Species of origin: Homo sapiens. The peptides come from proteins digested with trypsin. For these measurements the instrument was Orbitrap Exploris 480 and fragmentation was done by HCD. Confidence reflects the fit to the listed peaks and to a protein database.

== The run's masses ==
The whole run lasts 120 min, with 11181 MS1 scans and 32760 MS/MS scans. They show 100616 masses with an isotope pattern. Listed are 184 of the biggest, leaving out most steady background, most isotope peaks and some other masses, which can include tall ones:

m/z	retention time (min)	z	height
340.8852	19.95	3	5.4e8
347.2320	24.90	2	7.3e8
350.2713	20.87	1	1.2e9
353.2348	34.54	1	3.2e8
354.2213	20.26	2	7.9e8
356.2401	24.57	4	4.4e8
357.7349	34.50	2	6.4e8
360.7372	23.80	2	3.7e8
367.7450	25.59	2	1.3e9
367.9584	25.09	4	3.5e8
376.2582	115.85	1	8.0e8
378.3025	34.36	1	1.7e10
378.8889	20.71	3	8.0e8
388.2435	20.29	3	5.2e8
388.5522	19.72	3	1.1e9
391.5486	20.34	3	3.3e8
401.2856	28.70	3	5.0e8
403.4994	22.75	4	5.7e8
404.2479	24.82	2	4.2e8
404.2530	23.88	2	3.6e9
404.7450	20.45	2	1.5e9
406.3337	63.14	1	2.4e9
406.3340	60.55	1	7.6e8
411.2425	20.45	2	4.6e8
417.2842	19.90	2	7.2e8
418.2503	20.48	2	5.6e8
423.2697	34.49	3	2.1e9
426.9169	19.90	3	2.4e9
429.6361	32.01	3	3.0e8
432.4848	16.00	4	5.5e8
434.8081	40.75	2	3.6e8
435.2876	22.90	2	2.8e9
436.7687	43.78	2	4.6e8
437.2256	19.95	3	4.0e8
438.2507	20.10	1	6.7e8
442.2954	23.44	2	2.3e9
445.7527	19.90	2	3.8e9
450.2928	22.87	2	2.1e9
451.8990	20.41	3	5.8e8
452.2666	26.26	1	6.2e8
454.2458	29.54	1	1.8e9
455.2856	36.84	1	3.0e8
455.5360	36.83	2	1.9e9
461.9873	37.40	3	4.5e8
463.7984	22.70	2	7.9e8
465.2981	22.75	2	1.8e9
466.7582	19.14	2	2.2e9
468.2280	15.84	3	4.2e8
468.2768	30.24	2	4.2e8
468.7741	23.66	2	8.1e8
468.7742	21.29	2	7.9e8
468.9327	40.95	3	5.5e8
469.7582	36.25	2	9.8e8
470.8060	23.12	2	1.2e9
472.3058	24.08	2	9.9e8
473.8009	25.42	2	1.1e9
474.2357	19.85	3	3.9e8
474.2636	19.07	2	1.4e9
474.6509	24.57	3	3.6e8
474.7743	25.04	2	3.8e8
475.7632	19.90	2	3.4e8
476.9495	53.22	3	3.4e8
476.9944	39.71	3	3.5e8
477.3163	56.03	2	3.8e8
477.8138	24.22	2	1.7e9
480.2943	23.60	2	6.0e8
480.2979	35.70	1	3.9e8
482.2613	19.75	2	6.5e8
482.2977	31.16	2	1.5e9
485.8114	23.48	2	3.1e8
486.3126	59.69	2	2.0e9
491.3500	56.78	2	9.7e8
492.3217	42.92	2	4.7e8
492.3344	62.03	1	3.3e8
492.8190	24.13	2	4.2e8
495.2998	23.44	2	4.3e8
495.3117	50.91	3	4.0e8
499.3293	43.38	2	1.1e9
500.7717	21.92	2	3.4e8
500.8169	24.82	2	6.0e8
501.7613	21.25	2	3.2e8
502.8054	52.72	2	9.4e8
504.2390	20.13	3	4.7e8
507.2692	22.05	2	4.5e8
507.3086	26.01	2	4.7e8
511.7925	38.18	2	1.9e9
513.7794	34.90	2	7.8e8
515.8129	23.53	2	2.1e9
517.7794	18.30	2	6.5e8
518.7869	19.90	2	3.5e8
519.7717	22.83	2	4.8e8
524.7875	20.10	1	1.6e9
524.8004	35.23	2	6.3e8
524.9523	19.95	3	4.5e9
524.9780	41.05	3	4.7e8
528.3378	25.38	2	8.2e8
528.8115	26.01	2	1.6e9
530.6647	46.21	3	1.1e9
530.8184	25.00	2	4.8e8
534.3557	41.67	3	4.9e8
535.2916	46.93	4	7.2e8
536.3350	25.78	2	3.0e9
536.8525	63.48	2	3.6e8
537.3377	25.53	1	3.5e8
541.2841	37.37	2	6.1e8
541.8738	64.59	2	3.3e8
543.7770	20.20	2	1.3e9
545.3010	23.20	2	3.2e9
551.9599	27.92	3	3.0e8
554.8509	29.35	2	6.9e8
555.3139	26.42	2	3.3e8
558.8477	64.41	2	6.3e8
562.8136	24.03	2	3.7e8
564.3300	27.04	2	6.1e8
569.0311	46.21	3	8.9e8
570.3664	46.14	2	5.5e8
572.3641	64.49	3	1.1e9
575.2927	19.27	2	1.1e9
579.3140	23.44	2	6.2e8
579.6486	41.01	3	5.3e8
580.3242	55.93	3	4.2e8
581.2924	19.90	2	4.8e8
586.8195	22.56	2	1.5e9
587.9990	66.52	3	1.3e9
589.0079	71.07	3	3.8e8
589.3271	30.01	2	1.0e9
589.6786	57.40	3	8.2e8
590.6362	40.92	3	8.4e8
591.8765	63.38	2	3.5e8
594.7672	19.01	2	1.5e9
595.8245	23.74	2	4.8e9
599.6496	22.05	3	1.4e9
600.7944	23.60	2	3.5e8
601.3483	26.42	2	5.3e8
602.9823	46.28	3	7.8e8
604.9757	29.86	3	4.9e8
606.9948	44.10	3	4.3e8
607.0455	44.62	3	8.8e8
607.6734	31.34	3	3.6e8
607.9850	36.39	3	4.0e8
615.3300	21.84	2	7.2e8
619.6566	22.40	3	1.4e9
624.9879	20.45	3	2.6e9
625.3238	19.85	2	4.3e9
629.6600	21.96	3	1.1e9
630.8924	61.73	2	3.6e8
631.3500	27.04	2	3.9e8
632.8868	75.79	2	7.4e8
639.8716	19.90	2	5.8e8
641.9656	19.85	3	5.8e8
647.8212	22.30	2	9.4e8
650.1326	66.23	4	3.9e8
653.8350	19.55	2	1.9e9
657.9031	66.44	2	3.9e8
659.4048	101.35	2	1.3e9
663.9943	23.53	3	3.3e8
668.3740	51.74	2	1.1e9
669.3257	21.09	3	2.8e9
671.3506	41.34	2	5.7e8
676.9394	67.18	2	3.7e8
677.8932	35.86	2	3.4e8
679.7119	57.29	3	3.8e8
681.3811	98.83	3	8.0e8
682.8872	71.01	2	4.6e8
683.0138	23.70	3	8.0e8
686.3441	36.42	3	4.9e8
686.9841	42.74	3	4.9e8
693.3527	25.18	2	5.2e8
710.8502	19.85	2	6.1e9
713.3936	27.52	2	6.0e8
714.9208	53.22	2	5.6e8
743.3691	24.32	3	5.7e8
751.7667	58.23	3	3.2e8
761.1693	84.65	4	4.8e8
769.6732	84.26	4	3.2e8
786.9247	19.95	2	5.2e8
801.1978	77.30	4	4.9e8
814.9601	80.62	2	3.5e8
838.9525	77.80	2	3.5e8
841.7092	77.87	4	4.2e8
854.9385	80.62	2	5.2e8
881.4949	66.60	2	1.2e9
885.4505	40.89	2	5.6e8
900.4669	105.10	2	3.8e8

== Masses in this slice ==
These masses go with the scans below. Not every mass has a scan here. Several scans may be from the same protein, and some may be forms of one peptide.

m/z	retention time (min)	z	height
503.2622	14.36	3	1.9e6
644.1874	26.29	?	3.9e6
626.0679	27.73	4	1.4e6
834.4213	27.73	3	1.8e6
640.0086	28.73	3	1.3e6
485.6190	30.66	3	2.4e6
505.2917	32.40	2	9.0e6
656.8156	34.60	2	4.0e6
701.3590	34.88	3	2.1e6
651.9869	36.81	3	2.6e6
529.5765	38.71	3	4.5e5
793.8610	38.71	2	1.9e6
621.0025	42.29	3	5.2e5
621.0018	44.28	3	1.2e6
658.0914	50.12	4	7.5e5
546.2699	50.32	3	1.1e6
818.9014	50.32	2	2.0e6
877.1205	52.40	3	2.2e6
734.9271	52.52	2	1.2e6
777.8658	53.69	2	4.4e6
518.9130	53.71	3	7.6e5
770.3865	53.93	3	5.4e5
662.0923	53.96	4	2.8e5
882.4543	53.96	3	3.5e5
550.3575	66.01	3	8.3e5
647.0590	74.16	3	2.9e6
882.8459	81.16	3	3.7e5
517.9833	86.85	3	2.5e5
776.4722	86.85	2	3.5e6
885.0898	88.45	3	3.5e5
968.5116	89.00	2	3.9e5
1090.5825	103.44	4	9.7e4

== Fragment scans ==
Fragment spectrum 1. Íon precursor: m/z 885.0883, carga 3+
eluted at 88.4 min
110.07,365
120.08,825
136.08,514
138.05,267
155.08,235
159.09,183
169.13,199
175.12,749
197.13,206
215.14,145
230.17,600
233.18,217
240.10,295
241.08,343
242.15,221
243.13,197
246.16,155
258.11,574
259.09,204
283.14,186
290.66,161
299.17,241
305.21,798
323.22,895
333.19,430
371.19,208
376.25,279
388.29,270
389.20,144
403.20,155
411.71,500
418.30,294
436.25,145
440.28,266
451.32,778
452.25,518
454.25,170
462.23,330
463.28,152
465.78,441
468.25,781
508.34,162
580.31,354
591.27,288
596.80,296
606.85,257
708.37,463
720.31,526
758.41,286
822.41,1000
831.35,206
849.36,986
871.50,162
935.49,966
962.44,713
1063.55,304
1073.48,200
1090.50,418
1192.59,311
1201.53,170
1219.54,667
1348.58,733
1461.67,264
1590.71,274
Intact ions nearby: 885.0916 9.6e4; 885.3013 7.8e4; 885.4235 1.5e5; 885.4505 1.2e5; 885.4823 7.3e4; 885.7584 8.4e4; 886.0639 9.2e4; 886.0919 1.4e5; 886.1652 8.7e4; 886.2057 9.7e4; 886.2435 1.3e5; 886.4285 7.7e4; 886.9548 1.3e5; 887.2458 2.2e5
Best match: (tmtpro)-M(ox)QQNIQELEEQLEEEESAR (confidence 99%)
Protein: Myosin-9 (MYH9, P35579)
Assigned peaks:
| m/z | ion |
|---|---|
| 175.12 | y1 |
| 215.14 | EL-CO internal |
| 240.10 | QE-H2O internal |
| 241.08 | EE-H2O internal |
| 242.15 | IQ internal |
| 243.13 | EL internal |
| 246.16 | y2 |
| 258.11 | QE internal |
| 259.09 | EE internal |
| 305.21 | intact tag |
| 333.19 | y3 |
| 371.19 | IQE internal |
| 452.25 | b1 |
| 462.23 | y4 |
| 580.31 | b2 |
| 591.27 | y5 |
| 708.37 | b3 |
| 720.31 | y6 |
| 758.41 | b4-CH4SO |
| 822.41 | b4 |
| 831.35 | y7-H2O |
| 849.36 | y7 |
| 871.50 | b5-CH4SO |
| 935.49 | b5 |
| 962.44 | y8 |
| 1063.55 | b6 |
| 1073.48 | y9-NH3 |
| 1090.50 | y9 |
| 1192.59 | b7 |
| 1201.53 | y10-H2O |
| 1219.54 | y10 |
| 1348.58 | y11 |
| 1461.67 | y12 |
| 1590.71 | y13 |

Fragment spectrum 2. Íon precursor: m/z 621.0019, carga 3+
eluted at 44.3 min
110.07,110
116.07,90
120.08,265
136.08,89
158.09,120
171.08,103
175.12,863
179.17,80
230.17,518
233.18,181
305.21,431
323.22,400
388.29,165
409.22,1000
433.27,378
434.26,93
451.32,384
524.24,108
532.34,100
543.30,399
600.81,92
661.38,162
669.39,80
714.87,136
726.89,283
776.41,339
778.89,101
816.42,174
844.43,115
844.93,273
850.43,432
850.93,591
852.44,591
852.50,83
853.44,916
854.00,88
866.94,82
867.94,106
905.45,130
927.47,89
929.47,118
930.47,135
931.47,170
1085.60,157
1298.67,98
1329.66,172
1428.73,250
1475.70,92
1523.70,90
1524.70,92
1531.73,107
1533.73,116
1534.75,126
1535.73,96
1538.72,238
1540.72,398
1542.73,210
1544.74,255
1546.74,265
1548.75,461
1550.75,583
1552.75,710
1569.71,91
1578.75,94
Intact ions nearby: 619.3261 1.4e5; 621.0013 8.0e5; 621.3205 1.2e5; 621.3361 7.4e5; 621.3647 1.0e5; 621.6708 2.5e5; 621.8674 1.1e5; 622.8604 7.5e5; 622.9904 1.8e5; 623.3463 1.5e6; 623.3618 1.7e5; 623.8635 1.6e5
Best match: (tmtpro)-QVEDEK(tmtpro)N(deam)SFR (confidence 99%)
Protein: Myosin-9 (MYH9, P35579)
Assigned peaks:
| m/z | ion |
|---|---|
| 120.08 | imm(F) |
| 158.09 | y1-NH3 |
| 175.12 | y1 |
| 305.21 | intact tag |
| 409.22 | y3 |
| 433.27 | b1 |
| 524.24 | y4 |
| 532.34 | b2 |
| 543.30 | y6++ |
| 600.81 | y7++ |
| 661.38 | b3 |
| 714.87 | y9++ |
| 726.89 | b7++ |
| 776.41 | b4 |
| 905.45 | b5 |
| 1085.60 | y6 |
| 1329.66 | y8 |
| 1428.73 | y9 |

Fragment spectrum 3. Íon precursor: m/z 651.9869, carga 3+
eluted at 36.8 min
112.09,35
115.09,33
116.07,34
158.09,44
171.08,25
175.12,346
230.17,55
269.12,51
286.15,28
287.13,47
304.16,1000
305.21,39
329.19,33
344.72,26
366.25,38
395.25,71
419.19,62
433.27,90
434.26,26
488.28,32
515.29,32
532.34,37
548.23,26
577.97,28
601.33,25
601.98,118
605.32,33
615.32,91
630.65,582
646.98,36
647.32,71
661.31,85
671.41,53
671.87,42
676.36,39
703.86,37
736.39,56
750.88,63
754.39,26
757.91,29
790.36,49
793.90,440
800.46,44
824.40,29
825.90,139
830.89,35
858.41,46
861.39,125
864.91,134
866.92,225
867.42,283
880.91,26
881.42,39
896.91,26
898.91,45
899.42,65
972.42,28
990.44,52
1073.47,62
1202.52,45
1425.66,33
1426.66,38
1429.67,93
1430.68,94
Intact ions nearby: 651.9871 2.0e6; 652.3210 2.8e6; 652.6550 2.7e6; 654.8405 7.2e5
Best match: (tmtpro)-QVREM(ox)EAELEDER (confidence 99%)
Protein: Myosin-9 (MYH9, P35579)
Assigned peaks:
| m/z | ion |
|---|---|
| 112.09 | imm(R-NH3) |
| 158.09 | y1-NH3 |
| 175.12 | y1 |
| 286.15 | y2-H2O |
| 287.13 | y2-NH3 |
| 304.16 | y2 |
| 305.21 | intact tag |
| 344.72 | b3++ |
| 419.19 | y3 |
| 433.27 | b1 |
| 532.34 | b2 |
| 548.23 | y4 |
| 630.65 | prec-CH4SO+++ |
| 647.32 | b8++ |
| 661.31 | y5 |
| 671.41 | b3-NH3 |
| 703.86 | b9++ |
| 790.36 | y6 |
| 800.46 | b4-NH3 |
| 825.90 | b11++ |
| 861.39 | y7 |
| 881.42 | b12-H2O++ |
| 972.42 | y8-H2O |
| 990.44 | y8 |
| 1073.47 | y9-CH4SO |
| 1202.52 | y10-CH4SO |

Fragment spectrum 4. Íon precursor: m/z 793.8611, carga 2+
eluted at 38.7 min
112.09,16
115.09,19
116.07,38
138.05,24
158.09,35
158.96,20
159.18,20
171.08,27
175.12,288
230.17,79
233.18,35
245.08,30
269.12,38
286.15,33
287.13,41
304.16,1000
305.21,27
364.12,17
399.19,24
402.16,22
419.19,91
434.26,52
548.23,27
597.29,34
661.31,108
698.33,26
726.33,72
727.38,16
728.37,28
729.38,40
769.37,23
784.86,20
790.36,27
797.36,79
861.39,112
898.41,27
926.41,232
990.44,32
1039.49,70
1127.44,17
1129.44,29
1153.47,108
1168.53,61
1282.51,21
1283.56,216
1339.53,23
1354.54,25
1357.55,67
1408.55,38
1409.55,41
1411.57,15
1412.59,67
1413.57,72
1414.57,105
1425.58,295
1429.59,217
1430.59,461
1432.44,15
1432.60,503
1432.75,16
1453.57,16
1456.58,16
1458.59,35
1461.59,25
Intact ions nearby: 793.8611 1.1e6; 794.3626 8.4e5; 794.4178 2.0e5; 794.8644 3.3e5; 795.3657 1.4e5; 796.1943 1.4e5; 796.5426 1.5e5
Compared with scan 3, the neutral mass is about 367.23 Da lighter. Shared peaks include scan 3's y1, y2, y3, y4, y5, y6, y7 and y8.
Best match: (tmtpro)-EM(diox)EAELEDER (confidence 90%)
Protein: Myosin-9 (MYH9, P35579)
Assigned peaks:
| m/z | ion |
|---|---|
| 112.09 | imm(R-NH3) |
| 158.09 | y1-NH3 |
| 175.12 | y1 |
| 245.08 | ED internal |
| 286.15 | y2-H2O |
| 287.13 | y2-NH3 |
| 304.16 | y2 |
| 305.21 | intact tag |
| 364.12 | M(diox)EA internal |
| 402.16 | y3-NH3 |
| 419.19 | y3 |
| 434.26 | b1 |
| 548.23 | y4 |
| 597.29 | b2 |
| 661.31 | y5 |
| 698.33 | a3 |
| 726.33 | b3 |
| 769.37 | a4 |
| 784.86 | prec-H2O++ |
| 790.36 | y6 |
| 797.36 | b4 |
| 861.39 | y7 |
| 898.41 | a5 |
| 926.41 | b5 |
| 990.44 | y8 |
| 1039.49 | b6 |
| 1153.47 | y9 |
| 1168.53 | b7 |
| 1283.56 | b8 |

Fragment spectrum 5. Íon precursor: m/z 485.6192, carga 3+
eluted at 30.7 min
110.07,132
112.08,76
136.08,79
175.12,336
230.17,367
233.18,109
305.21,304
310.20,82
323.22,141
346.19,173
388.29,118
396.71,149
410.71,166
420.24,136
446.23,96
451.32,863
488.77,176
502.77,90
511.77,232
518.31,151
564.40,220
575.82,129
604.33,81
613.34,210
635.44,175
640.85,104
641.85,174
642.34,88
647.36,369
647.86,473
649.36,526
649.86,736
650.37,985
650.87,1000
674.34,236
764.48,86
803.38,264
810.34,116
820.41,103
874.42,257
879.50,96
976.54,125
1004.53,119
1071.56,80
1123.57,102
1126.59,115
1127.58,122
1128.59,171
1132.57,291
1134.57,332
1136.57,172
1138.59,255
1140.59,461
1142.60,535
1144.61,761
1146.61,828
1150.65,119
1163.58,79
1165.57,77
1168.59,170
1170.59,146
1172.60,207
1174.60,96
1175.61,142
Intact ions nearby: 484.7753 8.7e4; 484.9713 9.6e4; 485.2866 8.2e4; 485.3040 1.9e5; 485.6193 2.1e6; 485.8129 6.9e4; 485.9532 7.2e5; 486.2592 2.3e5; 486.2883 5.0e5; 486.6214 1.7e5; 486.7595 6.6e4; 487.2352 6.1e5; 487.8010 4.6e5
Best match: (tmtpro)-N(deam)RDEAIK(tmtpro) (confidence 99%)
Protein: Myosin-9 (MYH9, P35579)
Assigned peaks:
| m/z | ion |
|---|---|
| 305.21 | intact tag |
| 346.19 | b3++ |
| 410.71 | b4++ |
| 420.24 | b1 |
| 446.23 | b5++ |
| 451.32 | y1 |
| 502.77 | b6++ |
| 518.31 | y6++ |
| 564.40 | y2 |
| 635.44 | y3 |
| 674.34 | b3-NH3 |
| 764.48 | y4 |
| 803.38 | b4-NH3 |
| 820.41 | b4 |
| 874.42 | b5-NH3 |
| 879.50 | y5 |
| 976.54 | a6 |
| 1004.53 | b6 |

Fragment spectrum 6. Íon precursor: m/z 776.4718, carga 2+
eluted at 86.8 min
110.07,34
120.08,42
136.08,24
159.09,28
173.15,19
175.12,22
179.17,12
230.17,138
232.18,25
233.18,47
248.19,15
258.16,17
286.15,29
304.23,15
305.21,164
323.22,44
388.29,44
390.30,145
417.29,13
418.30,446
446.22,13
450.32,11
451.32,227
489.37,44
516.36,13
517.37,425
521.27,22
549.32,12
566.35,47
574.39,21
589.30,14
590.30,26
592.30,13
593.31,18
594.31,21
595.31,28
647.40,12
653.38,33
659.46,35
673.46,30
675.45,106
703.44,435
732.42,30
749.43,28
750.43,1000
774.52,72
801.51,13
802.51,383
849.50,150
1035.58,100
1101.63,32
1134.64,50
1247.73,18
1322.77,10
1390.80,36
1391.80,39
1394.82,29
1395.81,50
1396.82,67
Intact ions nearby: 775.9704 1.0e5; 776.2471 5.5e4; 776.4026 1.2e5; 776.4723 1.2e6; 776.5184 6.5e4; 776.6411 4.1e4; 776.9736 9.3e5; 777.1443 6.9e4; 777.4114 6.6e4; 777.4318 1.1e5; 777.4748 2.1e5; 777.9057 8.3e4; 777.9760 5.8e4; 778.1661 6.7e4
Best match: (tmtpro)-LVWVPSDK(tmtpro) (confidence 99%)
Protein: Myosin-9 (MYH9, P35579)
Assigned peaks:
| m/z | ion |
|---|---|
| 159.09 | imm(W) |
| 258.16 | VW-CO internal |
| 286.15 | VW internal |
| 305.21 | intact tag |
| 390.30 | a1 |
| 418.30 | b1 |
| 451.32 | y1 |
| 489.37 | a2 |
| 517.37 | b2 |
| 549.32 | y2-NH3 |
| 566.35 | y2 |
| 653.38 | y3 |
| 675.45 | a3 |
| 703.44 | b3 |
| 732.42 | y4-H2O |
| 750.43 | y4 |
| 774.52 | a4 |
| 802.51 | b4 |
| 849.50 | y5 |
| 1035.58 | y6 |
| 1101.63 | b7 |
| 1134.64 | y7 |

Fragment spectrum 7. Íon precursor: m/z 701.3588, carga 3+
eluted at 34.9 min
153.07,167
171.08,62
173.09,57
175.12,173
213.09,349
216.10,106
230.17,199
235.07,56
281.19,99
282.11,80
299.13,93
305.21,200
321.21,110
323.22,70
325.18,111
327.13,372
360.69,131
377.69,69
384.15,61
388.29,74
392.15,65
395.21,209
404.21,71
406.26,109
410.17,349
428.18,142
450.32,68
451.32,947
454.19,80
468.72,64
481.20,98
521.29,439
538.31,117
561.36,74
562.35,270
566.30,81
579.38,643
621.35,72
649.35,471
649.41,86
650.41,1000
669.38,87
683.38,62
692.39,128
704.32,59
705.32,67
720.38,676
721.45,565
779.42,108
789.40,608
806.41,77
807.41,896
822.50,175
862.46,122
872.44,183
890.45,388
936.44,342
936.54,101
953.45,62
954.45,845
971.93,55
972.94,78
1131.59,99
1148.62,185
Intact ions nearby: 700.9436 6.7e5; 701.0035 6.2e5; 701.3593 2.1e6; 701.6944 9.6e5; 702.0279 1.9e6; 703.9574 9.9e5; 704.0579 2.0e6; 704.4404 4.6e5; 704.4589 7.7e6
Best match: (tmtpro)-TDQASM(ox)PDNTAAQK(tmtpro) (confidence 99%)
Protein: Myosin-9 (MYH9, P35579) (or a close relative)
Assigned peaks:
| m/z | ion |
|---|---|
| 173.09 | TA internal |
| 213.09 | PD internal |
| 216.10 | NT internal |
| 235.07 | SM(ox) internal |
| 305.21 | intact tag |
| 327.13 | PDN internal |
| 406.26 | b1 |
| 428.18 | PDNT internal |
| 451.32 | y1 |
| 521.29 | b2 |
| 561.36 | y2-H2O |
| 562.35 | y2-NH3 |
| 566.30 | y8-NH3++ |
| 579.38 | y2 |
| 621.35 | a3 |
| 649.35 | b3 |
| 650.41 | y3 |
| 692.39 | a4 |
| 720.38 | b4 |
| 721.45 | y4 |
| 779.42 | a5 |
| 789.40 | b5-H2O |
| 807.41 | b5 |
| 822.50 | y5 |
| 890.45 | b6-CH4SO |
| 936.44 | b6-H2O |
| 936.54 | y6 |
| 954.45 | b6 |
| 1131.59 | y8-NH3 |
| 1148.62 | y8 |

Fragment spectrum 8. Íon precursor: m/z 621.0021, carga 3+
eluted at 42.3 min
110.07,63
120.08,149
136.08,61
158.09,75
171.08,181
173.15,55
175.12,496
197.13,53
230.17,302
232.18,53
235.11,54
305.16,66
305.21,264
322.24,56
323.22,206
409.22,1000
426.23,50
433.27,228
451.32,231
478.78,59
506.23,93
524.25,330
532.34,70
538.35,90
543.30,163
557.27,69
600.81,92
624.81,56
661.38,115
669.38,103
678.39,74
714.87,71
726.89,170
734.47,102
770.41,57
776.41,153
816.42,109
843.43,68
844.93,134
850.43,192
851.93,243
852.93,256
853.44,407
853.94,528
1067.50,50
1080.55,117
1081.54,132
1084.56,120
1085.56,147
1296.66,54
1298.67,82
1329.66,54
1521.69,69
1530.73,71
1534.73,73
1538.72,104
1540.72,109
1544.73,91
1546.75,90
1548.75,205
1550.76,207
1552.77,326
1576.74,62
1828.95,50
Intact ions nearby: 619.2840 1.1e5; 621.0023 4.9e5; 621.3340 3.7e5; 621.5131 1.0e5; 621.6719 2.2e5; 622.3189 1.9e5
The same precursor as scan 2, but 2 min earlier. Recurring here: that scan's b7++, y1, y3, y4, y6++, y7++, y8 and y9++.
Best match: (tmtpro)-QVEDEK(tmtpro)N(deam)SFR (confidence 99%)
Protein: Myosin-9 (MYH9, P35579)
Assigned peaks:
| m/z | ion |
|---|---|
| 120.08 | imm(F) |
| 158.09 | y1-NH3 |
| 175.12 | y1 |
| 305.16 | y2-NH3 |
| 305.21 | intact tag |
| 409.22 | y3 |
| 433.27 | b1 |
| 478.78 | y5++ |
| 506.23 | y4-H2O |
| 524.25 | y4 |
| 532.34 | b2 |
| 543.30 | y6++ |
| 600.81 | y7++ |
| 661.38 | b3 |
| 669.38 | b6++ |
| 714.87 | y9++ |
| 726.89 | b7++ |
| 770.41 | b8++ |
| 776.41 | b4 |
| 1329.66 | y8 |

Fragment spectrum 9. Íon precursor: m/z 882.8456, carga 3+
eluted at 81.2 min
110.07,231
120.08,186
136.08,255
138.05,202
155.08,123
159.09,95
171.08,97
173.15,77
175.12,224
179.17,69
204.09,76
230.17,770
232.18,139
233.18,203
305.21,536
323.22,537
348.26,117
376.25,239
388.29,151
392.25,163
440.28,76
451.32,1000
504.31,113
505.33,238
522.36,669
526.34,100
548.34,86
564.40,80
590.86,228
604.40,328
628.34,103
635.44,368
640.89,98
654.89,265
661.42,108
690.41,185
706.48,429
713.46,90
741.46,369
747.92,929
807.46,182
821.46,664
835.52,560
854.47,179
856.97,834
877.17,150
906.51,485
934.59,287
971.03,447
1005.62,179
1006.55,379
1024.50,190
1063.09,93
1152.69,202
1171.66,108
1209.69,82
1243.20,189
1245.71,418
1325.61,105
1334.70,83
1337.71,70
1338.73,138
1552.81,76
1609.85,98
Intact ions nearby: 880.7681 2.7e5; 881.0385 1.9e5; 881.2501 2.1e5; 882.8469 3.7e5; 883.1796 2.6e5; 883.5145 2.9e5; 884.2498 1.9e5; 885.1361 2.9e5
Best match: (tmtpro)-AQTK(tmtpro)EQADFAIEALAK(tmtpro) (confidence 65%) or (tmtpro)-AQTK(tmtpro)EQADFALEALAK(tmtpro) (confidence 35%)
Protein: Myosin-9 (MYH9, P35579) (or a close relative)
Assigned peaks (best match):
| m/z | ion |
|---|---|
| 120.08 | imm(F) |
| 305.21 | intact tag |
| 348.26 | a1 |
| 376.25 | b1 |
| 451.32 | y1 |
| 504.31 | b2 |
| 505.33 | y2-NH3 |
| 522.36 | y2 |
| 635.44 | y3 |
| 690.41 | K(tmtpro)EQ internal |
| 706.48 | y4 |
| 835.52 | y5 |
| 877.17 | prec-NH3+++ |
| 906.51 | b11++ |
| 971.03 | b12++ |
| 1006.55 | b13++ |
| 1063.09 | b14++ |

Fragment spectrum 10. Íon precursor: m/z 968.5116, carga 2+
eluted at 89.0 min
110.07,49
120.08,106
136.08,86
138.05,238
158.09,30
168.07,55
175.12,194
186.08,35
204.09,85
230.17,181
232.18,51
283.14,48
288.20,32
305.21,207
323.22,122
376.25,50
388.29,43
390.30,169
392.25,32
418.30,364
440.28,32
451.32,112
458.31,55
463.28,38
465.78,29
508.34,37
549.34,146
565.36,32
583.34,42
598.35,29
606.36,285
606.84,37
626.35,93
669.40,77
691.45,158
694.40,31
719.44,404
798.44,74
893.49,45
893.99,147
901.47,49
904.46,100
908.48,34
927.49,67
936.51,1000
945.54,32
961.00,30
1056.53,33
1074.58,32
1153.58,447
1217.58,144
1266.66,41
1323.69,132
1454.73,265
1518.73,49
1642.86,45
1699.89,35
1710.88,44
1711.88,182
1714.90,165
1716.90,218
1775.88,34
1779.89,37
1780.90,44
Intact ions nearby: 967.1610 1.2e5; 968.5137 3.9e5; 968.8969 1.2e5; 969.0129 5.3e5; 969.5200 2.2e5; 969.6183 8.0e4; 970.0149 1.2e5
Best match: (tmtpro)-IMGIPEEEQM(ox)GLLR (confidence 99%)
Protein: Myosin-9 (MYH9, P35579)
Assigned peaks:
| m/z | ion |
|---|---|
| 158.09 | y1-NH3 |
| 175.12 | y1 |
| 288.20 | y2 |
| 305.21 | intact tag |
| 390.30 | a1 |
| 418.30 | b1 |
| 458.31 | y4 |
| 549.34 | b2 |
| 606.36 | b3 |
| 669.40 | y6-CH4SO |
| 691.45 | a4 |
| 719.44 | b4 |
| 798.44 | y7-CH4SO |
| 927.49 | y8-CH4SO |
| 936.51 | prec-CH4SO++ |
| 945.54 | b6 |
| 1056.53 | y9-CH4SO |
| 1074.58 | b7 |
| 1153.58 | y10-CH4SO |
| 1217.58 | y10 |
| 1266.66 | y11-CH4SO |
| 1323.69 | y12-CH4SO |
| 1454.73 | y13-CH4SO |
| 1518.73 | y13 |

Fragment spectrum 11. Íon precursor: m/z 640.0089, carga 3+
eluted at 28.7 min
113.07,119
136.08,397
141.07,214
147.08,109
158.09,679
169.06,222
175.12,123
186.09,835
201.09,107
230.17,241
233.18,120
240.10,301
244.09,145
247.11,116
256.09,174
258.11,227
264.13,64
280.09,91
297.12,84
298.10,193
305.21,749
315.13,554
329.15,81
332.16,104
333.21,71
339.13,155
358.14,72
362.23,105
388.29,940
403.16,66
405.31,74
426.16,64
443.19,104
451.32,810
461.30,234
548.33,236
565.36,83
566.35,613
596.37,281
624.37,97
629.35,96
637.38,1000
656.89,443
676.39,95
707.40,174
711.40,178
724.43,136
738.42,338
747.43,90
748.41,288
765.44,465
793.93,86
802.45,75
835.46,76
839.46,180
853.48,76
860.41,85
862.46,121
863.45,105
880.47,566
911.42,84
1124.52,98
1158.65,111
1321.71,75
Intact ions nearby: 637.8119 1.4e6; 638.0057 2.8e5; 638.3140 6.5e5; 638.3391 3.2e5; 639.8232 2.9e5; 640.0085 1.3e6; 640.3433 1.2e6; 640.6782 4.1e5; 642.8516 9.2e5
Best match: NAEQYK(tmtpro)DQADK(tmtpro) (confidence 99%)
Protein: Myosin-9 (MYH9, P35579)
Assigned peaks:
| m/z | ion |
|---|---|
| 136.08 | imm(Y) |
| 158.09 | a2 |
| 169.06 | b2-NH3 |
| 186.09 | b2 |
| 201.09 | AE internal |
| 240.10 | EQ-H2O internal |
| 244.09 | DQ internal |
| 258.11 | EQ internal |
| 297.12 | b3-H2O |
| 298.10 | b3-NH3 |
| 305.21 | intact tag |
| 315.13 | b3 |
| 329.15 | AEQ internal |
| 426.16 | b4-NH3 |
| 443.19 | b4 |
| 451.32 | y1 |
| 548.33 | y2-H2O |
| 566.35 | y2 |
| 596.37 | YK(tmtpro) internal |
| 637.38 | y3 |
| 656.89 | y6++ |
| 676.39 | K(tmtpro)DQ internal |
| 711.40 | YK(tmtpro)D internal |
| 724.43 | QYK(tmtpro) internal |
| 738.42 | y7++ |
| 747.43 | y4-H2O |
| 748.41 | y4-NH3 |
| 765.44 | y4 |
| 793.93 | y8-NH3++ |
| 802.45 | y8++ |
| 839.46 | QYK(tmtpro)D internal |
| 853.48 | EQYK(tmtpro) internal |
| 862.46 | y5-H2O |
| 863.45 | y5-NH3 |
| 880.47 | y5 |

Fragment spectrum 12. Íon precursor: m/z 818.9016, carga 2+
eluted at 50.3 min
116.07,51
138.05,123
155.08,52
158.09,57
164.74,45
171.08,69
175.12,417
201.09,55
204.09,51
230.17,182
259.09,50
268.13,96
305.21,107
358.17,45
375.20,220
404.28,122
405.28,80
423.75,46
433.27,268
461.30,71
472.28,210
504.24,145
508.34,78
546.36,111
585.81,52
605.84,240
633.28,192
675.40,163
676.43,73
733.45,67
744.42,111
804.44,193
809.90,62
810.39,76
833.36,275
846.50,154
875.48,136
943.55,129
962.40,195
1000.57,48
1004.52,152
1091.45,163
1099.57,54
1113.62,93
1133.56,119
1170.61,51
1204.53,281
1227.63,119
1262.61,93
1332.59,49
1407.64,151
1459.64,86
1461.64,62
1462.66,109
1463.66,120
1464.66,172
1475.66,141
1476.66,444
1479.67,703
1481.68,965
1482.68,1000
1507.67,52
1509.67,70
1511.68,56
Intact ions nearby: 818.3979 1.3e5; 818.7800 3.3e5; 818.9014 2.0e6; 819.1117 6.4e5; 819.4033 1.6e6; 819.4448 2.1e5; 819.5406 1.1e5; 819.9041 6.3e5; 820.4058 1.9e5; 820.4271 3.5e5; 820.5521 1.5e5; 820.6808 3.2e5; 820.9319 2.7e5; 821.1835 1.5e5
Best match: (tmtpro)-QLEEAEEEAQ(deam)R (confidence 98%)
Protein: Myosin-9 (MYH9, P35579)
Assigned peaks:
| m/z | ion |
|---|---|
| 158.09 | y1-NH3 |
| 175.12 | y1 |
| 305.21 | intact tag |
| 358.17 | y3-NH3 |
| 375.20 | y3 |
| 405.28 | a1 |
| 433.27 | b1 |
| 504.24 | y4 |
| 546.36 | b2 |
| 633.28 | y5 |
| 675.40 | b3 |
| 804.44 | b4 |
| 809.90 | prec-H2O++ |
| 810.39 | prec-NH3++ |
| 833.36 | y7 |
| 875.48 | b5 |
| 962.40 | y8 |
| 1004.52 | b6 |
| 1091.45 | y9 |
| 1133.56 | b7 |
| 1204.53 | y10 |
| 1262.61 | b8 |

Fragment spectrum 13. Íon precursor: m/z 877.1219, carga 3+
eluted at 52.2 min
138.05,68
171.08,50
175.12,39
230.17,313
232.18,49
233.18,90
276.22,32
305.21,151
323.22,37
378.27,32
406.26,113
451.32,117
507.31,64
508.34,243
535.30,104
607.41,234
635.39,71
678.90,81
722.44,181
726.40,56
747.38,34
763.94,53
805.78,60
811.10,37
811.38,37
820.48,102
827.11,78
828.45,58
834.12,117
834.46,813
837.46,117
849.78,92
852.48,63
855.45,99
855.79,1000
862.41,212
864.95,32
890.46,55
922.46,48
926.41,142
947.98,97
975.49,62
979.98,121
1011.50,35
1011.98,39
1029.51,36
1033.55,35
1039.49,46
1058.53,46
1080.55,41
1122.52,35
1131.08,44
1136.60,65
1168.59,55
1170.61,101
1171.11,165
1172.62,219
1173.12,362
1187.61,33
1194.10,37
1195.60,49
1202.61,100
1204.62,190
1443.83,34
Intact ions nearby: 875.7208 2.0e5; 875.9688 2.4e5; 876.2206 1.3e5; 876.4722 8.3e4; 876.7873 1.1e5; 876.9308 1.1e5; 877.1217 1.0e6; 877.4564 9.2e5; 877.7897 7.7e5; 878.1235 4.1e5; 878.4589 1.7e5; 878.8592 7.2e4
Best match: (tmtpro)-TEM(ox)EDLM(ox)SSK(tmtpro)DDVGK(tmtpro) (confidence 99%)
Protein: Myosin-9 (MYH9, P35579)
Assigned peaks:
| m/z | ion |
|---|---|
| 305.21 | intact tag |
| 378.27 | a1 |
| 406.26 | b1 |
| 451.32 | y1 |
| 507.31 | a2 |
| 508.34 | y2 |
| 535.30 | b2 |
| 607.41 | y3 |
| 635.39 | y6++ |
| 678.90 | y7++ |
| 722.44 | y4 |
| 747.38 | b4-CH4SO |
| 811.38 | b4 |
| 820.48 | y10-CH4SO++ |
| 837.46 | y5 |
| 852.48 | y10++ |
| 855.79 | prec-CH4SO+++ |
| 862.41 | b5-CH4SO |
| 926.41 | b5 |
| 975.49 | b6-CH4SO |
| 1011.50 | a6 |
| 1011.98 | b12++ |
| 1039.49 | b6 |
| 1122.52 | b7-CH4SO |
| 1443.83 | y8 |

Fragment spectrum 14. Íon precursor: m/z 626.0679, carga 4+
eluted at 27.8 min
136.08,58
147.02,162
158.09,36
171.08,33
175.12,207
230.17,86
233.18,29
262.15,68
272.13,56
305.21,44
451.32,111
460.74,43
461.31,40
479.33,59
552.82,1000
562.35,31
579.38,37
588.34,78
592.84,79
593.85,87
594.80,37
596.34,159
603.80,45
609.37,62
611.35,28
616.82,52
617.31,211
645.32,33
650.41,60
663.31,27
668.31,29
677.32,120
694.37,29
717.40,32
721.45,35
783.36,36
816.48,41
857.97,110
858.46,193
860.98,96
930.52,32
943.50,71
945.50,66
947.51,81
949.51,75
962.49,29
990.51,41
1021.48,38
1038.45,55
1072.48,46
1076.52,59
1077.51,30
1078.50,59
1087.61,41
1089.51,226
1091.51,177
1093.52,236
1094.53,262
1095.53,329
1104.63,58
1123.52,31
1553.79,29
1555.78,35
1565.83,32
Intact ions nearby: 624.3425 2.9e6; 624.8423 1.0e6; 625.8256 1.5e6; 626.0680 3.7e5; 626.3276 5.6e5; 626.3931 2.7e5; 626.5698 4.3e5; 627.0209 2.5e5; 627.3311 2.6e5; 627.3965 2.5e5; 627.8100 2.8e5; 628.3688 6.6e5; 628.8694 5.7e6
Compared with scan 7, this peptide measures about 399.19 Da heavier. The peaks in common include scan 7's y1, y2, y3 and y4.
Best match: (tmtpro)-ERNTDQASM(ox)PDNTAAQK(tmtpro) (confidence 90%)
Protein: Myosin-9 (MYH9, P35579) (or a close relative)
Assigned peaks:
| m/z | ion |
|---|---|
| 305.21 | intact tag |
| 451.32 | y1 |
| 460.74 | b5++ |
| 562.35 | y2-NH3 |
| 579.38 | y2 |
| 594.80 | b8-H2O++ |
| 603.80 | b8++ |
| 650.41 | y3 |
| 668.31 | b9-H2O++ |
| 677.32 | b9++ |
| 721.45 | y4 |
| 783.36 | b11++ |

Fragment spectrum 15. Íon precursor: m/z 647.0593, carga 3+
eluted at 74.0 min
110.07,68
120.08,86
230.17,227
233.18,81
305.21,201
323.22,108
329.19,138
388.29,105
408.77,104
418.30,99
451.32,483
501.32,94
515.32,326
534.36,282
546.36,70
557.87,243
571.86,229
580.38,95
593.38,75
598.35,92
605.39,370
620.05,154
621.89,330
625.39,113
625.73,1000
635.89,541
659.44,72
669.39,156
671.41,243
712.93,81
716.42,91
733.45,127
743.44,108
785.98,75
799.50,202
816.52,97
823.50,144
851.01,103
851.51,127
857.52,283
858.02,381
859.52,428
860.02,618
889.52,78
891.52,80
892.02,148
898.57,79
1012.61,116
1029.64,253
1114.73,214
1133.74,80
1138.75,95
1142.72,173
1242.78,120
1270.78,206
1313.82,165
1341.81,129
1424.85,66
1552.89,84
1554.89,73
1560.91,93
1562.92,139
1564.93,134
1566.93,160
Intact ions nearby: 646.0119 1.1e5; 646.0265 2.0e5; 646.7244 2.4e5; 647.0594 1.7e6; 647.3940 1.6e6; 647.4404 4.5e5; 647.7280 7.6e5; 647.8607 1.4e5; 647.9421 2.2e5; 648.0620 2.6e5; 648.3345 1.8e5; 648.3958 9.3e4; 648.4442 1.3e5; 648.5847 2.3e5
Best match: (tmtpro)-LRLEVNLQAM(ox)K(tmtpro) (confidence 99%)
Protein: Myosin-9 (MYH9, P35579)
Assigned peaks:
| m/z | ion |
|---|---|
| 305.21 | intact tag |
| 408.77 | b4++ |
| 418.30 | b1 |
| 451.32 | y1 |
| 515.32 | b6++ |
| 534.36 | y2-CH4SO |
| 571.86 | b7++ |
| 598.35 | y2 |
| 605.39 | y3-CH4SO |
| 625.73 | prec-CH4SO+++ |
| 635.89 | b8++ |
| 669.39 | y3 |
| 671.41 | b9++ |
| 733.45 | y4-CH4SO |
| 799.50 | b4-NH3 |
| 816.52 | b4 |
| 898.57 | b5-NH3 |
| 1012.61 | b6-NH3 |
| 1029.64 | b6 |
| 1114.73 | a7 |
| 1142.72 | b7 |
| 1242.78 | a8 |
| 1270.78 | b8 |
| 1313.82 | a9 |
| 1341.81 | b9 |
| 1424.85 | b10-CH4SO |

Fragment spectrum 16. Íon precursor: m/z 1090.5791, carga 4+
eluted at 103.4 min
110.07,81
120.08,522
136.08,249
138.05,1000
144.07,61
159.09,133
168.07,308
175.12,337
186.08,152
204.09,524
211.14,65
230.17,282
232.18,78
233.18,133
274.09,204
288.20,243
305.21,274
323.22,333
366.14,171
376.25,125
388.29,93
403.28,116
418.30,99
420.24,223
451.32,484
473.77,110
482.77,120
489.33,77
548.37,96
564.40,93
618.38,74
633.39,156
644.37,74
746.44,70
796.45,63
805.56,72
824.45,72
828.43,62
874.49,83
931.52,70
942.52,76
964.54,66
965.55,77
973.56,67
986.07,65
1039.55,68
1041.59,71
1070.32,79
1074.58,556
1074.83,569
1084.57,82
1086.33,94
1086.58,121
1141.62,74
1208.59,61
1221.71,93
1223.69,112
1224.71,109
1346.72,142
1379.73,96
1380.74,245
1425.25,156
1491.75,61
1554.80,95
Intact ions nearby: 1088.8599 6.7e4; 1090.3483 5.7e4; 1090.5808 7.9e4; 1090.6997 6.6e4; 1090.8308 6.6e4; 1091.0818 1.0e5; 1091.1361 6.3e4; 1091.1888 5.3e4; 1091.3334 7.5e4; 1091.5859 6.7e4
Best match: unidentified

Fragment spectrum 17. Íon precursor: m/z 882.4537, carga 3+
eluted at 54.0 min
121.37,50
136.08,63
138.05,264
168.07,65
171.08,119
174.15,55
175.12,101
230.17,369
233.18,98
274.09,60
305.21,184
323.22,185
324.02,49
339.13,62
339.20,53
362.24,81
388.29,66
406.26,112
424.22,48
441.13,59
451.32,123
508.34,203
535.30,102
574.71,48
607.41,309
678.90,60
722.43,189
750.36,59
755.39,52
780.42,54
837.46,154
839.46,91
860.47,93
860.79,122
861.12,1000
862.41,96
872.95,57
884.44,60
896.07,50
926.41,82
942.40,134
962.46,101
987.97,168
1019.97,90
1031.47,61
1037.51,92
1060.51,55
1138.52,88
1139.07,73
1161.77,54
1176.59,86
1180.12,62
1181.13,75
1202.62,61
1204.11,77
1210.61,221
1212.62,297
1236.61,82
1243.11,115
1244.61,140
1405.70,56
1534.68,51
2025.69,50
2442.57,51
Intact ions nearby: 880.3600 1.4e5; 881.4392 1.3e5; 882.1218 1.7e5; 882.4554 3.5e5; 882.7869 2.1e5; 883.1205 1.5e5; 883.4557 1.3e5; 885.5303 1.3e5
Against scan 13, this peptide measures about 16.00 Da heavier. Recurring here: that scan's b2, b5, y1, y2, y3, y4, y5 and y7++. Shifted by that mass, divided by the ion's charge: scan 13's b12++ to 1019.97, y10++ to 860.47.
Best match: (tmtpro)-TEM(ox)EDLM(diox)SSK(tmtpro)DDVGK(tmtpro) (confidence 85%)
Protein: Myosin-9 (MYH9, P35579)
Assigned peaks:
| m/z | ion |
|---|---|
| 305.21 | intact tag |
| 406.26 | b1 |
| 451.32 | y1 |
| 508.34 | y2 |
| 535.30 | b2 |
| 607.41 | y3 |
| 678.90 | y7++ |
| 722.43 | y4 |
| 837.46 | y5 |
| 860.47 | y10++ |
| 861.12 | prec-CH4SO+++ |
| 862.41 | b5-CH4SO |
| 926.41 | b5 |
| 962.46 | b11++ |
| 1019.97 | b12++ |
| 1060.51 | b13-H2O++ |
| 1138.52 | b7-CH4SO |

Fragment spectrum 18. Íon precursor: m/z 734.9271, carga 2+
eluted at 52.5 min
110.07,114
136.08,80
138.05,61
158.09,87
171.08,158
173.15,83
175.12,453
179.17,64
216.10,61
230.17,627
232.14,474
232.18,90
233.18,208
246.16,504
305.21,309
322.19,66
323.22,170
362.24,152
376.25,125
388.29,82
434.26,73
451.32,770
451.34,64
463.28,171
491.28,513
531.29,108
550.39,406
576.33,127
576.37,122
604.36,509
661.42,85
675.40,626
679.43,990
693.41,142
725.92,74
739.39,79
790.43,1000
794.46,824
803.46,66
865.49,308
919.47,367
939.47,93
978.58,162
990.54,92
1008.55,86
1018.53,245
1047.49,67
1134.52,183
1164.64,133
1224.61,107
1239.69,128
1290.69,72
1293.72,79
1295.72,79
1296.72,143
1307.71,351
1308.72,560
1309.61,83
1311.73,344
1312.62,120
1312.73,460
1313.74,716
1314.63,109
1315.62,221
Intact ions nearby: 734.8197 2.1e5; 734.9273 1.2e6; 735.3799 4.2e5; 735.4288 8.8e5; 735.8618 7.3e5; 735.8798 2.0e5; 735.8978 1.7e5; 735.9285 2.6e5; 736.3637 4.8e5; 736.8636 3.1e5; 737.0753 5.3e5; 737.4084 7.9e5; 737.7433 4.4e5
Best match: (tmtpro)-GELAN(deam)EVK(tmtpro) (confidence 99%)
Protein: Myosin-9 (MYH9, P35579)
Assigned peaks:
| m/z | ion |
|---|---|
| 305.21 | intact tag |
| 362.24 | b1 |
| 451.32 | y1 |
| 463.28 | a2 |
| 491.28 | b2 |
| 550.39 | y2 |
| 576.37 | a3 |
| 604.36 | b3 |
| 661.42 | y3-H2O |
| 675.40 | b4 |
| 679.43 | y3 |
| 725.92 | prec-H2O++ |
| 790.43 | b5 |
| 794.46 | y4 |
| 865.49 | y5 |
| 919.47 | b6 |
| 978.58 | y6 |
| 990.54 | a7 |
| 1018.53 | b7 |

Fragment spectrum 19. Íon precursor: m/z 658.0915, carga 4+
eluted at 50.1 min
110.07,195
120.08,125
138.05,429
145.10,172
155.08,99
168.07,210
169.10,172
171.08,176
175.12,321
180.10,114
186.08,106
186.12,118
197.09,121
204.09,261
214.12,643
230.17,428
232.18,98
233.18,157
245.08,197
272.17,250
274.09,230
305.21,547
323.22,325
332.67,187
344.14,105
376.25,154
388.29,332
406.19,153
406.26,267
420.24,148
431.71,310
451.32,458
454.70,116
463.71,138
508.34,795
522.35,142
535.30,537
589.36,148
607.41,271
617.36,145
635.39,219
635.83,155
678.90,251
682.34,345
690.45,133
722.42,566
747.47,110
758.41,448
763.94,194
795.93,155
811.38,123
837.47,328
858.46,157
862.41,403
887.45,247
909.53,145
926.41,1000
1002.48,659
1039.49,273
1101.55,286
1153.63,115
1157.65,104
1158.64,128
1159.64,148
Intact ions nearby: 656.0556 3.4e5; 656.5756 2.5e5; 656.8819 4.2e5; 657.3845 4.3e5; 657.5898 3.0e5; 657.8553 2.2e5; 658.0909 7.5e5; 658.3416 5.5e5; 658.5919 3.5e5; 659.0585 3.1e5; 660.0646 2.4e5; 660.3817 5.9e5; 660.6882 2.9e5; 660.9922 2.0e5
Same neutral mass as scan 13, in a different charge state, but 2 min earlier. The peaks in common include scan 13's b5, b6, y1, y2, y3, y5, y6++ and y7++.
Best match: (tmtpro)-TEM(ox)EDLM(ox)SSK(tmtpro)DDVGK(tmtpro) (confidence 99%)
Protein: Myosin-9 (MYH9, P35579)
Assigned peaks:
| m/z | ion |
|---|---|
| 305.21 | intact tag |
| 406.26 | b1 |
| 451.32 | y1 |
| 508.34 | y2 |
| 535.30 | b2 |
| 607.41 | y3 |
| 635.39 | y6++ |
| 678.90 | y7++ |
| 682.34 | b3 |
| 722.42 | y8++ |
| 763.94 | y9-CH4SO++ |
| 795.93 | y9++ |
| 811.38 | b4 |
| 837.47 | y5 |
| 862.41 | b5-CH4SO |
| 926.41 | b5 |
| 1039.49 | b6 |

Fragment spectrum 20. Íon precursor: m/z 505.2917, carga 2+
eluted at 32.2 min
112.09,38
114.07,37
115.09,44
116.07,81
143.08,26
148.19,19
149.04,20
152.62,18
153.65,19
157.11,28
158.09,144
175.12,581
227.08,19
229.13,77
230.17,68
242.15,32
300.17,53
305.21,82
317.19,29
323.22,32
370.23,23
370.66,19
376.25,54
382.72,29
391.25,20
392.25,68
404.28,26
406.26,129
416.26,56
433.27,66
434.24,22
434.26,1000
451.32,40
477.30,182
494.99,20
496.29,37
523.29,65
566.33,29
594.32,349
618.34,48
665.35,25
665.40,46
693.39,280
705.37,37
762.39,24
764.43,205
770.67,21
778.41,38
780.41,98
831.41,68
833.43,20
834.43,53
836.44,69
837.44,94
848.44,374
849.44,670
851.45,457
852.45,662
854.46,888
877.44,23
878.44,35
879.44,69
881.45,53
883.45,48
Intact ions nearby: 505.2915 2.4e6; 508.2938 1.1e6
Best match: (tmtpro)-SMAVAAR (confidence 98%)
Protein: Myosin-9 (MYH9, P35579) (or a close relative)
Assigned peaks:
| m/z | ion |
|---|---|
| 112.09 | imm(R-NH3) |
| 157.11 | y1-H2O |
| 158.09 | y1-NH3 |
| 175.12 | y1 |
| 229.13 | y2-NH3 |
| 242.15 | AVA internal |
| 300.17 | y3-NH3 |
| 305.21 | intact tag |
| 317.19 | y3 |
| 392.25 | b1 |
| 416.26 | y4 |
| 496.29 | prec-H2O++ |
| 523.29 | b2 |
| 566.33 | a3 |
| 594.32 | b3 |
| 618.34 | y6 |
| 665.40 | a4 |
| 693.39 | b4 |
| 764.43 | b5 |

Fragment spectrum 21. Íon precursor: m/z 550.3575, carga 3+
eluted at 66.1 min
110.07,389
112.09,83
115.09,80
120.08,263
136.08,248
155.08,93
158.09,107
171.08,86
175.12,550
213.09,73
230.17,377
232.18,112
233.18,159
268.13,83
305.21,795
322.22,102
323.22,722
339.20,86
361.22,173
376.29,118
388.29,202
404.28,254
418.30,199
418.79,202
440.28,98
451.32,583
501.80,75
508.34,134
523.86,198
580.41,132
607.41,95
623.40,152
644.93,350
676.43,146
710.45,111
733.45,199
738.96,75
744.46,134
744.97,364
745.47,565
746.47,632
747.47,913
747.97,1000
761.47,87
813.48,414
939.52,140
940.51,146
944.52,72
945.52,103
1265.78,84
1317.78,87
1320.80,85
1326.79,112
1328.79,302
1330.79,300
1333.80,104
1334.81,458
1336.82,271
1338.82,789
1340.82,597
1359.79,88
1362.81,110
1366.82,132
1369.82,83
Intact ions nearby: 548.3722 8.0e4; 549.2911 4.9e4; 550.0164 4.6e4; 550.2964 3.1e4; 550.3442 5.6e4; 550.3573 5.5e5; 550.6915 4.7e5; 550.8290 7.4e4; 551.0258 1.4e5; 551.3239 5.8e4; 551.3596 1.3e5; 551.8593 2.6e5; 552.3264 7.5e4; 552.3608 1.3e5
Best match: (tmtpro)-VK(tmtpro)PLLQ(deam)VSR (confidence 99%)
Protein: Myosin-9 (MYH9, P35579)
Assigned peaks:
| m/z | ion |
|---|---|
| 112.09 | imm(R-NH3) |
| 158.09 | y1-NH3 |
| 175.12 | y1 |
| 305.21 | intact tag |
| 361.22 | y3 |
| 376.29 | a1 |
| 404.28 | b1 |
| 418.79 | b2++ |
| 523.86 | b4++ |
| 580.41 | b5++ |
| 623.40 | y8++ |
| 644.93 | b6++ |
| 813.48 | y7 |

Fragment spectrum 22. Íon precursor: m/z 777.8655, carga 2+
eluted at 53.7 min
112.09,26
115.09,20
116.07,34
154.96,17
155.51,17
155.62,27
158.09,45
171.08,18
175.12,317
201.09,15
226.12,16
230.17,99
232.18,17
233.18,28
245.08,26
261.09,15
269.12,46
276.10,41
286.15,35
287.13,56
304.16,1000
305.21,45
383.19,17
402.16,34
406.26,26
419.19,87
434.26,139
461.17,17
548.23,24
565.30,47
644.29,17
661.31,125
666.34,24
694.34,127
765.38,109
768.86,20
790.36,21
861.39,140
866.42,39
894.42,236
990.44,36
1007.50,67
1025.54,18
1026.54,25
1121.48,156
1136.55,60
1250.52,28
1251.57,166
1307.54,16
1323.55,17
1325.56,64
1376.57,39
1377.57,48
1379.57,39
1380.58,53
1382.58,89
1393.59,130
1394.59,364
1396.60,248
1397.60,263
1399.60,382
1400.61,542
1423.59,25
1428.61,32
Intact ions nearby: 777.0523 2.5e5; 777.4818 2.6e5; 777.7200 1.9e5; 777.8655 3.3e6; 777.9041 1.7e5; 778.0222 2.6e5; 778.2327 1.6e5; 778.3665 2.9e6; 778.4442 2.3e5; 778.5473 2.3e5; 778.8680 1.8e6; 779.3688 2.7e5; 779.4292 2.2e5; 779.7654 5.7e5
Against scan 4, this peptide measures about 31.99 Da lighter. Recurring here: scan 4's y1, y2, y3, y4, y5, y6, y7 and y8. Moved by the same mass: that scan's b2 to 565.30, b3 to 694.34, b4 to 765.38, b5 to 894.42, b6 to 1007.50.
Best match: (tmtpro)-EMEAELEDER (confidence 99%)
Protein: Myosin-9 (MYH9, P35579)
Assigned peaks:
| m/z | ion |
|---|---|
| 112.09 | imm(R-NH3) |
| 158.09 | y1-NH3 |
| 175.12 | y1 |
| 201.09 | EA internal |
| 245.08 | ED internal |
| 261.09 | ME internal |
| 286.15 | y2-H2O |
| 287.13 | y2-NH3 |
| 304.16 | y2 |
| 305.21 | intact tag |
| 402.16 | y3-NH3 |
| 406.26 | a1 |
| 419.19 | y3 |
| 434.26 | b1 |
| 461.17 | MEAE internal |
| 548.23 | y4 |
| 565.30 | b2 |
| 644.29 | y5-NH3 |
| 661.31 | y5 |
| 666.34 | a3 |
| 694.34 | b3 |
| 765.38 | b4 |
| 768.86 | prec-H2O++ |
| 790.36 | y6 |
| 861.39 | y7 |
| 866.42 | a5 |
| 894.42 | b5 |
| 990.44 | y8 |
| 1007.50 | b6 |
| 1121.48 | y9 |
| 1136.55 | b7 |
| 1251.57 | b8 |

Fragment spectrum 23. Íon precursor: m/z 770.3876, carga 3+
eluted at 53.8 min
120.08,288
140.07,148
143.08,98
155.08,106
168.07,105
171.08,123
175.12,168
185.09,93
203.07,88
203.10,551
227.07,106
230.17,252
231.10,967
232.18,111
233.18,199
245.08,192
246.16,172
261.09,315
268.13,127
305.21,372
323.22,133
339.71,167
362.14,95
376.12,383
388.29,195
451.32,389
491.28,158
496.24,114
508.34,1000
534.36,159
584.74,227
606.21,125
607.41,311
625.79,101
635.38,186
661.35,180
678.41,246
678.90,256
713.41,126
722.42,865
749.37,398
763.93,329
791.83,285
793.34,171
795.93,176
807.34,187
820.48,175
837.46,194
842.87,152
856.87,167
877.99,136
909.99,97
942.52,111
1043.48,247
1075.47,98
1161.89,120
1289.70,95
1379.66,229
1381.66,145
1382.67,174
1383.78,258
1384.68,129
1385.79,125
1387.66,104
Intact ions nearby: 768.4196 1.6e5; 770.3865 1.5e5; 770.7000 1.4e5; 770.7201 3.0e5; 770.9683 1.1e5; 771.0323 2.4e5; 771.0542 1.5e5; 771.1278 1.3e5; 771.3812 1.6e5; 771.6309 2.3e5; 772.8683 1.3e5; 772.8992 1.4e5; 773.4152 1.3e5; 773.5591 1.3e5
Against scan 19, the neutral mass is about 320.20 Da lighter. The peaks in common include scan 19's y1, y2, y3, y5, y6++, y7++, y8++ and y9++. Shifted by that mass: that scan's b3 to 362.14, b5 to 606.21.
Best match: TEMEDLM(ox)SSK(tmtpro)DDVGK(tmtpro) (confidence 99%)
Protein: Myosin-9 (MYH9, P35579)
Assigned peaks:
| m/z | ion |
|---|---|
| 203.10 | a2 |
| 231.10 | b2 |
| 305.21 | intact tag |
| 362.14 | b3 |
| 376.12 | MED internal |
| 451.32 | y1 |
| 508.34 | y2 |
| 606.21 | b5 |
| 607.41 | y3 |
| 635.38 | y6++ |
| 678.90 | y7++ |
| 713.41 | y8-H2O++ |
| 722.42 | y8++ |
| 763.93 | y9-CH4SO++ |
| 795.93 | y9++ |
| 837.46 | y5 |
| 842.87 | b12-H2O++ |
| 877.99 | y11-CH4SO++ |
| 909.99 | y11++ |

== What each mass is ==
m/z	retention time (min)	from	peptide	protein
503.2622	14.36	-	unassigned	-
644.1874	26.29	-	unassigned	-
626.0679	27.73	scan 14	(tmtpro)-ERNTDQASM(ox)PDNTAAQK(tmtpro)	MYH9 (or a close relative)
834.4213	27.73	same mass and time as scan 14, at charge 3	(tmtpro)-ERNTDQASM(ox)PDNTAAQK(tmtpro)	MYH9 (or a close relative)
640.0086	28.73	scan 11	NAEQYK(tmtpro)DQADK(tmtpro)	MYH9
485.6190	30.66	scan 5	(tmtpro)-N(deam)RDEAIK(tmtpro)	MYH9
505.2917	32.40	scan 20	(tmtpro)-SMAVAAR	MYH9 (or a close relative)
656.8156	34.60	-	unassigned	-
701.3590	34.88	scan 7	(tmtpro)-TDQASM(ox)PDNTAAQK(tmtpro)	MYH9 (or a close relative)
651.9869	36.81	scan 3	(tmtpro)-QVREM(ox)EAELEDER	MYH9
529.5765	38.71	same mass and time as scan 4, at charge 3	(tmtpro)-EM(diox)EAELEDER	MYH9
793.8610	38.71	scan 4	(tmtpro)-EM(diox)EAELEDER	MYH9
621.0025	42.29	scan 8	(tmtpro)-QVEDEK(tmtpro)N(deam)SFR	MYH9
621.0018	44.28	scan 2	(tmtpro)-QVEDEK(tmtpro)N(deam)SFR	MYH9
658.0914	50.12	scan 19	(tmtpro)-TEM(ox)EDLM(ox)SSK(tmtpro)DDVGK(tmtpro)	MYH9
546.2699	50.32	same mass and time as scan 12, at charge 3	(tmtpro)-QLEEAEEEAQ(deam)R	MYH9
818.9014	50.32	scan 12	(tmtpro)-QLEEAEEEAQ(deam)R	MYH9
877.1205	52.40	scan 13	(tmtpro)-TEM(ox)EDLM(ox)SSK(tmtpro)DDVGK(tmtpro)	MYH9
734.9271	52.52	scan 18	(tmtpro)-GELAN(deam)EVK(tmtpro)	MYH9
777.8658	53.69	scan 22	(tmtpro)-EMEAELEDER	MYH9
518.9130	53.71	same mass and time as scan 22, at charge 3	(tmtpro)-EMEAELEDER	MYH9
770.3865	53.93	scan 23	TEMEDLM(ox)SSK(tmtpro)DDVGK(tmtpro)	MYH9
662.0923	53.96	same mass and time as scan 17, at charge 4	(tmtpro)-TEM(ox)EDLM(diox)SSK(tmtpro)DDVGK(tmtpro)	MYH9
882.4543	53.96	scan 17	(tmtpro)-TEM(ox)EDLM(diox)SSK(tmtpro)DDVGK(tmtpro)	MYH9
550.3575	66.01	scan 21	(tmtpro)-VK(tmtpro)PLLQ(deam)VSR	MYH9
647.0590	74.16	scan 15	(tmtpro)-LRLEVNLQAM(ox)K(tmtpro)	MYH9
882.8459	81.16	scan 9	(tmtpro)-AQTK(tmtpro)EQADFAIEALAK(tmtpro) (I or L uncertain)	MYH9 (or a close relative)
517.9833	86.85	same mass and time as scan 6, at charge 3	(tmtpro)-LVWVPSDK(tmtpro)	MYH9
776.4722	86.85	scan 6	(tmtpro)-LVWVPSDK(tmtpro)	MYH9
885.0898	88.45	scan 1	(tmtpro)-M(ox)QQNIQELEEQLEEEESAR	MYH9
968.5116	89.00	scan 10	(tmtpro)-IMGIPEEEQM(ox)GLLR	MYH9
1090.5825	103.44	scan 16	unassigned	-

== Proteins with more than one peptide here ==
- Scans 1, 2, 3, 4, 5, 6, 7, 8, 9, 10, 11, 12, 13, 14, 15, 17, 18, 19, 20, 21, 22 and 23: 17 peptides of Myosin-9 (MYH9, P35579). These scans cover residues 31-38, 328-341, 357-373, 404-419, 834-842, 941-959, 1227-1234, 1333-1342, 1504-1518, 1556-1566, 1590-1602, 1606-1612, 1632-1638, 1857-1867 and 1878-1888 of its 1960 residues. 4 of the peptides could also come from a close relative.